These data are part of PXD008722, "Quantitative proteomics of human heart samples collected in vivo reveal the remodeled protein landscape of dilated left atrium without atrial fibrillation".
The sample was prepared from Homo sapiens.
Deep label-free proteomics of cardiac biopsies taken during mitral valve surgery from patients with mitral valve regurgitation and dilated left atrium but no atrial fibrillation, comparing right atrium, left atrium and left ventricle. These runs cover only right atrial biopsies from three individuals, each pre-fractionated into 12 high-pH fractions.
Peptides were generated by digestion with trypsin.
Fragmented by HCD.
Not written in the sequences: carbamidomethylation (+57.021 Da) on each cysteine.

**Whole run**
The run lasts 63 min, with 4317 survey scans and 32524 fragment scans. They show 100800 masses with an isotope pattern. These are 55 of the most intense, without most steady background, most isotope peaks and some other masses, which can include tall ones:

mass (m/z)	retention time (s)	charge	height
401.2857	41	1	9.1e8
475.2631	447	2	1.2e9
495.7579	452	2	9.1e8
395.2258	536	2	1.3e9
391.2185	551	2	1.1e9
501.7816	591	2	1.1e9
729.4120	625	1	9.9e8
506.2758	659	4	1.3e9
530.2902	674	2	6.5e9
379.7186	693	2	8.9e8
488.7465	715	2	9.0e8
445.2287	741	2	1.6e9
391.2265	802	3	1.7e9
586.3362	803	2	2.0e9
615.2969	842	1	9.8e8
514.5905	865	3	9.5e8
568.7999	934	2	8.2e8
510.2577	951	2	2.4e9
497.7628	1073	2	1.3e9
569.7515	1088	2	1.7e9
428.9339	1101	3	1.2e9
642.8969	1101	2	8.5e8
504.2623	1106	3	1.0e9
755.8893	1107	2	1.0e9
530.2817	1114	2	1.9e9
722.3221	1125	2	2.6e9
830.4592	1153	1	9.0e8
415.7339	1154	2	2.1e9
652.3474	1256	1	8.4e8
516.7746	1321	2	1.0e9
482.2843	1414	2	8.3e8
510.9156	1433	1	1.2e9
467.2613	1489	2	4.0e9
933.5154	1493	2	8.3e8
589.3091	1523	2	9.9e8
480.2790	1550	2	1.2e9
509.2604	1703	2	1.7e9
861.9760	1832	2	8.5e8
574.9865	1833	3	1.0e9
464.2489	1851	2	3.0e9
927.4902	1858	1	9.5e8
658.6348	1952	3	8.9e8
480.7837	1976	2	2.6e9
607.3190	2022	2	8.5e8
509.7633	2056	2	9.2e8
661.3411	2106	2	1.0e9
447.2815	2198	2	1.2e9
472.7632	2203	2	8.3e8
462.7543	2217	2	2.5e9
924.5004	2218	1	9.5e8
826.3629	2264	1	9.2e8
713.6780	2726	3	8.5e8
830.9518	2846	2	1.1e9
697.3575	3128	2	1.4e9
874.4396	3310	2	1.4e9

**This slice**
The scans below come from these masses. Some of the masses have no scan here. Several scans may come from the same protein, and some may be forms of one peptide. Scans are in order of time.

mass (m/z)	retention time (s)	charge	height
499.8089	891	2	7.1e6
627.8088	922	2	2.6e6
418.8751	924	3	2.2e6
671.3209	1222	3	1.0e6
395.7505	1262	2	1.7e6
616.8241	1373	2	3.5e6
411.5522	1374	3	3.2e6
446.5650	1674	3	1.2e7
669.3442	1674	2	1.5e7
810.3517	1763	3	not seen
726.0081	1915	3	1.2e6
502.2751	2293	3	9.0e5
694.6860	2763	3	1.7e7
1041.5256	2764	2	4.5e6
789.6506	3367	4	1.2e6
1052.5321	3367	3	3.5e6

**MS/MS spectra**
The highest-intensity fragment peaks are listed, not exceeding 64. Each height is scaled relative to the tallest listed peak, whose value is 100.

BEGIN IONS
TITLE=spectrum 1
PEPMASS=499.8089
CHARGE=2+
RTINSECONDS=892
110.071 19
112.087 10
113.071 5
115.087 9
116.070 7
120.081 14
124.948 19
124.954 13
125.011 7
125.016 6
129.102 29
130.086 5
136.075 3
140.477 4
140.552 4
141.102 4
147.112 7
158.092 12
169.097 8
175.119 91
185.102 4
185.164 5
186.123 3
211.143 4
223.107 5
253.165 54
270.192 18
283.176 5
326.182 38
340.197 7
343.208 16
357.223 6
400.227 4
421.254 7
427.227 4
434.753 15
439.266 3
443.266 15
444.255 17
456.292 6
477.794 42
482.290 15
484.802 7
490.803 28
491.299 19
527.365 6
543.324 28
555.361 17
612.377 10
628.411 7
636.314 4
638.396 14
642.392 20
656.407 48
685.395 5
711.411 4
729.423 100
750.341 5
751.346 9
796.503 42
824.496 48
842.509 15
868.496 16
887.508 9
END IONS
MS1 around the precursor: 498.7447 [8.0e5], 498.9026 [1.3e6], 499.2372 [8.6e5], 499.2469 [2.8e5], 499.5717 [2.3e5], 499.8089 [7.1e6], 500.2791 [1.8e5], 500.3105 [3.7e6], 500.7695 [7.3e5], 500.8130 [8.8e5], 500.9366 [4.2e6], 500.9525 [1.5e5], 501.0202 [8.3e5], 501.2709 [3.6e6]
Assignments: 112.087 Imm-R-NH3; 141.102 internal-PA-CO; 158.092 y1-NH3; 169.097 internal-PA; 175.119 y1; 253.165 b2-NH3; 270.192 b2; 326.182 y3-NH3; 340.197 b3-NH3; 343.208 y3; 357.223 b3; 427.227 y4-NH3; 434.753 y8-NH3(2+); 439.266 b4-NH3; 443.266 y8(2+); 444.255 y4; 456.292 b4; 490.803 precursor-H2O(2+); 491.299 precursor-NH3(2+); 527.365 a5; 543.324 y5; 555.361 b5; 628.411 a6; 638.396 b6-H2O; 642.392 y6; 656.407 b6; 711.411 y7-H2O; 729.423 y7; 796.503 a8; 824.496 b8; 868.496 y8-NH3
Rank 1: LRSVVTPAR
Confidence in the match: confident, 99%
From: Acyl-protein thioesterase 2 (LYPLA2, O95372)

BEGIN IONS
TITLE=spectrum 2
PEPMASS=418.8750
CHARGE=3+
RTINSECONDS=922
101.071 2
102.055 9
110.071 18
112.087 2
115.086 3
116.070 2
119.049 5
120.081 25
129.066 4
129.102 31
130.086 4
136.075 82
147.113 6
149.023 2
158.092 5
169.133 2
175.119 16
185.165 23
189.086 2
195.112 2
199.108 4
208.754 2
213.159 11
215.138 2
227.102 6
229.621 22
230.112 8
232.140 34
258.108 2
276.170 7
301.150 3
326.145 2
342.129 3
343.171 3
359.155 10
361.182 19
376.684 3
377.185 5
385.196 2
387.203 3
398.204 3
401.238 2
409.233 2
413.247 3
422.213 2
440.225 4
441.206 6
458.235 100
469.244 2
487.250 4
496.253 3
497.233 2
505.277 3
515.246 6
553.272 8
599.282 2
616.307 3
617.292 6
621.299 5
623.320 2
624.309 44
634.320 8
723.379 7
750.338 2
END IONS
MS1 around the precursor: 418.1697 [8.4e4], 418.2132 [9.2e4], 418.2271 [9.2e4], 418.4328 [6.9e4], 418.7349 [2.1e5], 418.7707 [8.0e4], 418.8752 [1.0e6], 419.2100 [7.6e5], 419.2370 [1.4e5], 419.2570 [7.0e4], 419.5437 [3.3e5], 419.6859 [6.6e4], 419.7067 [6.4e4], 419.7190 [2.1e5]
Assignments: 101.071 Imm-Q; 102.055 Imm-E; 112.087 Imm-R-NH3; 120.081 Imm-F; 136.075 Imm-Y; 158.092 y1-NH3; 175.119 y1; 199.108 internal-PE-CO; 227.102 internal-PE; 229.621 y4(2+); 230.112 internal-TQ; 232.140 y2; 258.108 internal-QE; 276.170 b2; 343.171 y3-H2O; 359.155 internal-TQE; 361.182 y3; 440.225 y4-H2O; 441.206 y4-NH3; 458.235 y4; 487.250 internal-KTQE; 505.277 b4; 616.307 b5-H2O; 617.292 b5-NH3; 621.299 y5; 634.320 b5; 750.338 y6
Rank 1: FKTQEYPEGR
Confidence in the match: confident, 99%
From: Acetyl-CoA carboxylase 2 (ACACB, O00763)

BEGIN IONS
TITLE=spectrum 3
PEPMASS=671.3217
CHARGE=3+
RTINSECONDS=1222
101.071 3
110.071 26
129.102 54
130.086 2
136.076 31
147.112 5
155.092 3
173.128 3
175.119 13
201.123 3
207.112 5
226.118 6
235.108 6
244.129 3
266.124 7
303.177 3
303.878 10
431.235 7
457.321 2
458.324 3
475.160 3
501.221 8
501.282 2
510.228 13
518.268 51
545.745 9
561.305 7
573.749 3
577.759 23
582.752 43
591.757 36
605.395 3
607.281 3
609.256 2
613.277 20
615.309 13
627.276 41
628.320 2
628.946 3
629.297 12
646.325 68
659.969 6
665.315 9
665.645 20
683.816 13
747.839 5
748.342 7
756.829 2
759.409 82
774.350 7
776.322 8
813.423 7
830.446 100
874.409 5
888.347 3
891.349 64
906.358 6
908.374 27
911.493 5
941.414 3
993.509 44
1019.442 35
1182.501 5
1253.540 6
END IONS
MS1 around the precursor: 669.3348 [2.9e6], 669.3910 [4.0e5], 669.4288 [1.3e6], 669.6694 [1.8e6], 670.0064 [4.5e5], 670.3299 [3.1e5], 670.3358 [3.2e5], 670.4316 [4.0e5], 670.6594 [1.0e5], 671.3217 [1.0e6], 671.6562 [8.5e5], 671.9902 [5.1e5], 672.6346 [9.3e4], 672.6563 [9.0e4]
Assignments: no ion series assigned
Rank 1: no confident match

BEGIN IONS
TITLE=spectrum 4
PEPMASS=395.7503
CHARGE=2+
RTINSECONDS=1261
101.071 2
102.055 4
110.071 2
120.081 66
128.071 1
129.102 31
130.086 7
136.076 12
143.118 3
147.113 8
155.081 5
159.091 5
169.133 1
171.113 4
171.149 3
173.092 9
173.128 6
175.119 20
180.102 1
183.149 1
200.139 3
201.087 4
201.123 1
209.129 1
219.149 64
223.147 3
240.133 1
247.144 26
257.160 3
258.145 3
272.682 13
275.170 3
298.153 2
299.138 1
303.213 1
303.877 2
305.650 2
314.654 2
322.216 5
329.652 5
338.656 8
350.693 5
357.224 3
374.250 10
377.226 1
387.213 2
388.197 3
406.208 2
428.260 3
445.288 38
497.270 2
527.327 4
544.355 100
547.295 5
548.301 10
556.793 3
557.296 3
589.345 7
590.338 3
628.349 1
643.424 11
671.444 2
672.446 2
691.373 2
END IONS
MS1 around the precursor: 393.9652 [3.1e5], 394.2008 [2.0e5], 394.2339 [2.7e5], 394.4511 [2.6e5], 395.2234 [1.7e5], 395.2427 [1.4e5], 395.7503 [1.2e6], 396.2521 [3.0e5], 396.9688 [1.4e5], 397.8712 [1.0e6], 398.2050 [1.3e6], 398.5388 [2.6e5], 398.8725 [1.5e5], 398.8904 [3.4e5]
Assignments: 120.081 Imm-F; 143.118 internal-VA-CO; 171.113 internal-VA; 175.119 y1; 200.139 internal-AK; 219.149 a2; 223.147 y4(2+); 247.144 b2; 272.682 y5(2+); 303.213 y2; 322.216 y6(2+); 357.224 y3-NH3; 374.250 y3; 428.260 y4-NH3; 445.288 y4; 527.327 y5-NH3; 544.355 y5; 643.424 y6
Rank 1: FVVAAKR
Confidence in the match: confident, 99%
From: 3-ketoacyl-CoA thiolase, mitochondrial (ACAA2, P42765)

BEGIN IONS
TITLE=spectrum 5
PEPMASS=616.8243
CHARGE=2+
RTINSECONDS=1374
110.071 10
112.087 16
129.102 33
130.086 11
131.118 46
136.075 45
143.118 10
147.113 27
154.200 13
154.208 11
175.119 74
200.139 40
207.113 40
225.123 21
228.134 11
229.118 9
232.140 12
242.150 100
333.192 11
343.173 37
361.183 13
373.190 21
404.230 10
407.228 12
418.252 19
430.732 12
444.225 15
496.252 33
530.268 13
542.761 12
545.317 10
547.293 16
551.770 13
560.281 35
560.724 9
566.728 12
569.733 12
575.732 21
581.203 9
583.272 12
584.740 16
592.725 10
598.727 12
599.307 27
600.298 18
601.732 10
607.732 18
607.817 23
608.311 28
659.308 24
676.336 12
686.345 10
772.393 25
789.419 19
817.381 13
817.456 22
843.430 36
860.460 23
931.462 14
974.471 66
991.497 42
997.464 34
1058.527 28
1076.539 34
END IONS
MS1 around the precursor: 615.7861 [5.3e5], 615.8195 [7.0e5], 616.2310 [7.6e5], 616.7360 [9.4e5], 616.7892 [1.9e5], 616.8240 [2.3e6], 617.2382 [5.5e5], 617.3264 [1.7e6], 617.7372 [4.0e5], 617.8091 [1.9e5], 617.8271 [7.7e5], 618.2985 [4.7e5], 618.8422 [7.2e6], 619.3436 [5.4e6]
Assignments: 112.087 Imm-R-NH3; 175.119 y1; 225.123 b2-NH3; 242.150 b2; 373.190 b3; 418.252 y3; 430.732 y7(2+); 444.225 b4; 496.252 y8(2+); 530.268 y4-NH3; 547.293 y4; 551.770 y9-NH3(2+); 560.281 y9(2+); 607.817 precursor-H2O(2+); 608.311 precursor-NH3(2+); 659.308 y5-NH3; 676.336 y5; 772.393 y6-NH3; 789.419 y6; 843.430 y7-NH3; 860.460 y7; 974.471 y8-NH3; 991.497 y8; 1058.527 b9
Rank 1: LQMALEESRR
Confidence in the match: confident, 99%
From: Epsin-2 (EPN2, O95208)

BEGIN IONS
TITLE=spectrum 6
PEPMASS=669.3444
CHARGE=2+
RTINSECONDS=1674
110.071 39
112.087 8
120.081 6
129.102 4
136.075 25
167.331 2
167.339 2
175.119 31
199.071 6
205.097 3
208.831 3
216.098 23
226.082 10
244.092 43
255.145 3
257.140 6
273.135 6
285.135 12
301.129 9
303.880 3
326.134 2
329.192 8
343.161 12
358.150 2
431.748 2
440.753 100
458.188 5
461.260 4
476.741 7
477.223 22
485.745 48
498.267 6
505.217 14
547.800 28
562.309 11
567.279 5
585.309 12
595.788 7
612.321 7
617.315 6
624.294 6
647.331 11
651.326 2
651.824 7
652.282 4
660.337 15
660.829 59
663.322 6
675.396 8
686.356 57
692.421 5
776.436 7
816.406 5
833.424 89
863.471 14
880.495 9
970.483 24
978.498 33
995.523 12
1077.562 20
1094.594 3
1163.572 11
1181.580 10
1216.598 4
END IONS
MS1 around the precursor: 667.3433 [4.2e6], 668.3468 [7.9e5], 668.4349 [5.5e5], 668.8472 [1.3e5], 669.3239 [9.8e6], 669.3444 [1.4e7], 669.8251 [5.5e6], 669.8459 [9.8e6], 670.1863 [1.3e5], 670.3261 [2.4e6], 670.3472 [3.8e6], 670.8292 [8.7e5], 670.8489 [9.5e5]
Assignments: 112.087 Imm-R-NH3; 120.081 Imm-F; 175.119 y1; 216.098 a2; 226.082 b2-H2O; 244.092 b2; 326.134 b3-NH3; 343.161 b3; 431.748 y7-H2O(2+); 440.753 y7(2+); 458.188 b4; 461.260 y3-NH3; 498.267 y8(2+); 547.800 y9(2+); 562.309 y4-NH3; 612.321 y10(2+); 660.337 precursor-H2O(2+); 660.829 precursor-NH3(2+); 675.396 y5-NH3; 692.421 y5; 776.436 y6-NH3; 863.471 y7-NH3; 880.495 y7; 978.498 y8-NH3; 995.523 y8; 1077.562 y9-NH3; 1094.594 y9; 1163.572 b10
Rank 1: NEVDSTLTFRR
Confidence in the match: confident, 99%
From: Succinate dehydrogenase [ubiquinone] iron-sulfur subunit, mitochondrial (SDHB, P21912)

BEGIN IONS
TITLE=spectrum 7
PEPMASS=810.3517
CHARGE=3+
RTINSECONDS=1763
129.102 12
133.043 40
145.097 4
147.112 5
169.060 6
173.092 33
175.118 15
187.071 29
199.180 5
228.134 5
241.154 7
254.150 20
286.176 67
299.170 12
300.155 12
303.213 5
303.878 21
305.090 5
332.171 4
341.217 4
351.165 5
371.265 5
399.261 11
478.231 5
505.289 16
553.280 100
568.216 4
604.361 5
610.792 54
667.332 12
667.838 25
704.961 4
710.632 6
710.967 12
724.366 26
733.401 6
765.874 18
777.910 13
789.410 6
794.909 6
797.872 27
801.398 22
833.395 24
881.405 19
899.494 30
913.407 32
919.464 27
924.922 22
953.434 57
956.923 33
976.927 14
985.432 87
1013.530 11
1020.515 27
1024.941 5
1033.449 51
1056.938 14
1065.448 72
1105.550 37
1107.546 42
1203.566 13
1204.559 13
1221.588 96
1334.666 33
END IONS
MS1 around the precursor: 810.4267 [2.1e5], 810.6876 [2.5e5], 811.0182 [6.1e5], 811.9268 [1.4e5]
Assignments: 133.043 Imm-C(cam); 169.060 b2-H2O; 175.118 y1; 187.071 b2; 228.134 internal-NI; 286.176 internal-TLA; 300.155 b3; 305.090 internal-CGS; 332.171 y5(2+); 553.280 y10(2+); 610.792 y11(2+); 667.332 y12(2+); 710.632 y19(3+); 710.967 y19(3+)+i; 765.874 y14-CH4SO(2+); 797.872 y14(2+); 801.398 y15-CH4SO(2+); 833.395 y15(2+); 881.405 y16-CH4SO(2+); 913.407 y16(2+); 924.922 y17-CH4SO(2+); 953.434 y18-CH4SO(2+); 956.923 y17(2+); 976.927 y18-NH3(2+); 985.432 y18(2+); 1033.449 y19-CH4SO(2+); 1056.938 y19-NH3(2+); 1065.448 y19(2+); 1105.550 y10
Rank 1: EGICGSCAM[Oxidation]NIN[Deamidated]GGNTLACTRR
Confidence in the match: confident, 99%
From: Succinate dehydrogenase [ubiquinone] iron-sulfur subunit, mitochondrial (SDHB, P21912)

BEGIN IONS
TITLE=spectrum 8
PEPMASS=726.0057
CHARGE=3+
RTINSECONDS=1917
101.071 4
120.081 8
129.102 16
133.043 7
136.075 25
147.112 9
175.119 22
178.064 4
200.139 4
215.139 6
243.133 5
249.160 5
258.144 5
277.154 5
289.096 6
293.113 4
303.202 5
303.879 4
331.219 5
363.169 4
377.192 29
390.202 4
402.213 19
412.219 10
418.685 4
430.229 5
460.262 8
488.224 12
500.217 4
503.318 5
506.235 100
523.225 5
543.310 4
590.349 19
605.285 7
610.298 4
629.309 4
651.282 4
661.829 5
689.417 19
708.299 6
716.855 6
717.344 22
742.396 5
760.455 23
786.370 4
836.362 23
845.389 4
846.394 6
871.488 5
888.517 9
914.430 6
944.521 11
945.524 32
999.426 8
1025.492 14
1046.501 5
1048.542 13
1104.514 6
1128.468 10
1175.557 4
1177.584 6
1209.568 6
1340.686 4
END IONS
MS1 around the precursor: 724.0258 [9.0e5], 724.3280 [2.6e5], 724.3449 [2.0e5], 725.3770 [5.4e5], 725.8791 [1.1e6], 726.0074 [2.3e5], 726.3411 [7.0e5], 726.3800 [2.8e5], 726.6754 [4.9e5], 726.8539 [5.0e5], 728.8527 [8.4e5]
Assignments: 101.071 Imm-Q; 129.102 y1-H2O; 133.043 Imm-C(cam); 136.075 Imm-Y; 147.112 y1; 258.144 internal-AVS; 303.202 y3; 418.685 b8(2+); 500.217 b9(2+); 503.318 y5; 523.225 b5; 590.349 y6; 651.282 b6; 661.829 y12-H2O(2+); 689.417 y7; 708.299 b7; 760.455 y8; 836.362 b8; 871.488 y9-NH3; 888.517 y9; 999.426 b9; 1048.542 y10; 1128.468 b10; 1177.584 y11
Rank 1: AAQHDQGQYECQAVSSLGVK
Confidence in the match: confident, 99%
From: Probable oxidoreductase PXDNL (PXDNL, A1KZ92)

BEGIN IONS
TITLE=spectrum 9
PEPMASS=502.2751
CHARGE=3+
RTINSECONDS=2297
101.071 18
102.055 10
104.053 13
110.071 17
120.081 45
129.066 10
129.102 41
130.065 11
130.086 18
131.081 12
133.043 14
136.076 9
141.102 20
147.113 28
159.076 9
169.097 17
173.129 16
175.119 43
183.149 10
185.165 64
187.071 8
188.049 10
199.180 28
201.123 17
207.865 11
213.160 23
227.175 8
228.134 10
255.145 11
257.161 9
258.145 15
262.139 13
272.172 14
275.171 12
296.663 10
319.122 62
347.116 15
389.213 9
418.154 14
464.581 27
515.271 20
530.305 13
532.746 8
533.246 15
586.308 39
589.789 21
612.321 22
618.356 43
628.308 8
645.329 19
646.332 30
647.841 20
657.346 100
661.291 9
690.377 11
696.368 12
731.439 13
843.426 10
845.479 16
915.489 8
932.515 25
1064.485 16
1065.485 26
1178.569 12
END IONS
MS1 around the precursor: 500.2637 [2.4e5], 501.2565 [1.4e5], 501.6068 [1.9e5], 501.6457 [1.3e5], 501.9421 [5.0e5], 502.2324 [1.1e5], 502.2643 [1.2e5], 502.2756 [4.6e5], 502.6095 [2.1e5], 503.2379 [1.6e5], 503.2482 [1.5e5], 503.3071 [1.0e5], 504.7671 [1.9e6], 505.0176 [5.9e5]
Assignments: 120.081 Imm-F; 175.119 y1; 183.149 a2; 464.581 y13(3+); 612.321 y11(2+); 618.356 y5; 647.841 y12(2+); 657.346 b13-NH3(2+); 696.368 y13(2+); 731.439 y6; 845.479 y7; 915.489 y8-NH3; 932.515 y8
Rank 1: IPAGSFSNLDSLKR
Confidence in the match: confident, 99%
From: Probable oxidoreductase PXDNL (PXDNL, A1KZ92)

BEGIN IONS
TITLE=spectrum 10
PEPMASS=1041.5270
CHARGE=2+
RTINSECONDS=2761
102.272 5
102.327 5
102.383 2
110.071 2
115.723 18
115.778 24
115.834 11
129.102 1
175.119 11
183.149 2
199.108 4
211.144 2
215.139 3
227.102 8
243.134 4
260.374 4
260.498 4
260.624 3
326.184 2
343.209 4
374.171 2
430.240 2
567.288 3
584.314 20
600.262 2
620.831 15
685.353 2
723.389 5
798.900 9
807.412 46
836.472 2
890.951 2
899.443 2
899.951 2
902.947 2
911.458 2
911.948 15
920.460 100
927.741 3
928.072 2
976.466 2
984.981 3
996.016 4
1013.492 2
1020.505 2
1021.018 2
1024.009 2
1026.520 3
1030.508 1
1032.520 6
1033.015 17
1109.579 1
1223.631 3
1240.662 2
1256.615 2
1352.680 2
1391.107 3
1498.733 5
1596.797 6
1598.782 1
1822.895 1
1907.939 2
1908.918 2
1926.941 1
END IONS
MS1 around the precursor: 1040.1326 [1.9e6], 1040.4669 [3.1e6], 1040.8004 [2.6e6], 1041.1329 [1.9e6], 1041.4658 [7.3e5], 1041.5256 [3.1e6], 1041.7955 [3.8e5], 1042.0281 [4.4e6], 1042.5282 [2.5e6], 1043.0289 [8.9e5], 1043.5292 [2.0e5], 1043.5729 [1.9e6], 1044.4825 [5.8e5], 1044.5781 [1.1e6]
Assignments: 175.119 y1; 199.108 internal-EP-CO; 215.139 a2; 227.102 internal-EP; 243.134 b2; 326.184 y3-NH3; 343.209 y3; 374.171 internal-EPF; 430.240 y4; 567.288 y6-NH3; 584.314 y6; 600.262 internal-PEPFE; 620.831 y11(2+); 685.353 y12(2+); 723.389 y7-NH3; 798.900 y14-NH3(2+); 807.412 y14(2+); 836.472 y8-NH3; 911.458 y16-H2O(2+); 911.948 y16-NH3(2+); 920.460 y16(2+); 976.466 y17-NH3(2+); 984.981 y17(2+); 1032.520 precursor-H2O(2+); 1033.015 precursor-NH3(2+); 1109.579 y10-NH3; 1223.631 y11-NH3; 1240.662 y11; 1352.680 y12-NH3; 1498.733 b12; 1596.797 y14-NH3; 1822.895 y16-NH3; 1907.939 b17
Rank 1: IEPEPFENCLLRPGSPAR
Confidence in the match: confident, 99%
From: Glutathione synthetase (GSS, P48637)

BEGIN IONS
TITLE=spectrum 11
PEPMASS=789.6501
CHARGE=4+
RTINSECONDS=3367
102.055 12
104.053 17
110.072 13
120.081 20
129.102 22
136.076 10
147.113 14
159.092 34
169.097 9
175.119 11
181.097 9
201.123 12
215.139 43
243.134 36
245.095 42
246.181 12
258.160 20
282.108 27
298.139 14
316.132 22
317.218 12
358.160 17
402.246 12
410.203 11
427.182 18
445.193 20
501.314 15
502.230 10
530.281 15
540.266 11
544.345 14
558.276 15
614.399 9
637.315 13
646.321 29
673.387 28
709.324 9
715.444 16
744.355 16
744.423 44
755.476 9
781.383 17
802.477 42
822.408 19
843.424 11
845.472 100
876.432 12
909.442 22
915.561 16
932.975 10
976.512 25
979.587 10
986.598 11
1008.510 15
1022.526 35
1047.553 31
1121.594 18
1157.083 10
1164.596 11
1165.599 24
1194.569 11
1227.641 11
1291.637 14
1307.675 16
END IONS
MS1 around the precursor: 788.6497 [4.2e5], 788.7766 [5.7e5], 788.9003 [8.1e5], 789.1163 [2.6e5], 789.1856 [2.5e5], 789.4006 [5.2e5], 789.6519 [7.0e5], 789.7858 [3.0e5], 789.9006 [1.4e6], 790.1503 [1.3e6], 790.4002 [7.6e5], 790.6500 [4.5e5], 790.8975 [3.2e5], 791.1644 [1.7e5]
Assignments: 102.055 Imm-E; 104.053 Imm-M; 110.072 Imm-H; 129.102 y1-H2O; 147.113 y1; 159.092 Imm-W; 201.123 internal-SL; 215.139 a2; 243.134 b2; 245.095 internal-PM[Oxidation]; 246.181 y2; 316.132 internal-PM[Oxidation]A; 317.218 y3; 358.160 b3; 427.182 b4-H2O; 445.193 b4; 502.230 internal-DSLW; 530.281 a5; 540.266 b5-H2O; 544.345 y5; 558.276 b5; 637.315 y12-H2O(2+); 646.321 y12(2+); 673.387 y6; 744.355 b6; 744.423 y7; 843.424 b7; 845.472 y8; 876.432 b15(2+); 932.975 b16(2+); 976.512 y9; 1047.553 y10; 1157.083 y21(2+); 1227.641 y12-CH4SO; 1291.637 y12
Rank 1: LEDSLWVSLTDQHVQLPM[Oxidation]AMTAENLAVK
Confidence in the match: confident, 99%
From: 3-ketoacyl-CoA thiolase, mitochondrial (ACAA2, P42765)
Likely also present: KPLVIIAEDVDGEALSTLVLNR (3+, m/z 789.12): 175.119 y1; 402.246 y3; 501.314 y4; 614.399 y5; 715.444 y6; 802.477 y7; 915.561 y8; 979.587 b9; 986.598 y9

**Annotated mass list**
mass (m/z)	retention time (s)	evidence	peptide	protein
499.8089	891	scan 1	LRSVVTPAR	LYPLA2
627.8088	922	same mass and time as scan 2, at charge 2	FKTQEYPEGR	ACACB
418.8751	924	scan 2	FKTQEYPEGR	ACACB
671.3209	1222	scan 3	unlabelled	-
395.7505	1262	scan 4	FVVAAKR	ACAA2
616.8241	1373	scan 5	LQMALEESRR	EPN2
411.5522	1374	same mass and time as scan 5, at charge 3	LQMALEESRR	EPN2
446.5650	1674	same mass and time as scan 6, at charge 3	NEVDSTLTFRR	SDHB
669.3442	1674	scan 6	NEVDSTLTFRR	SDHB
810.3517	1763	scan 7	EGICGSCAM[Oxidation]NIN[Deamidated]GGNTLACTRR	SDHB
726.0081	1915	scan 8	AAQHDQGQYECQAVSSLGVK	PXDNL
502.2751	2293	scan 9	IPAGSFSNLDSLKR	PXDNL
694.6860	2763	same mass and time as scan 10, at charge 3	IEPEPFENCLLRPGSPAR	GSS
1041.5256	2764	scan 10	IEPEPFENCLLRPGSPAR	GSS
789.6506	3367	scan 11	LEDSLWVSLTDQHVQLPM[Oxidation]AMTAENLAVK	ACAA2
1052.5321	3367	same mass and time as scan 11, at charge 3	LEDSLWVSLTDQHVQLPM[Oxidation]AMTAENLAVK	ACAA2

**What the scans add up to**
- Scans 4 and 11: 2 peptides of 3-ketoacyl-CoA thiolase, mitochondrial (ACAA2, P42765). These scans cover residues 8-14 and 144-171 of its 397 residues.
- Scans 6 and 7: 2 peptides of Succinate dehydrogenase [ubiquinone] iron-sulfur subunit, mitochondrial (SDHB, P21912). These scans cover residues 81-91 and 95-116 of its 280 residues.
- Scans 8 and 9: 2 peptides of Probable oxidoreductase PXDNL (PXDNL, A1KZ92). These scans cover residues 161-174 and 478-497 of its 1463 residues.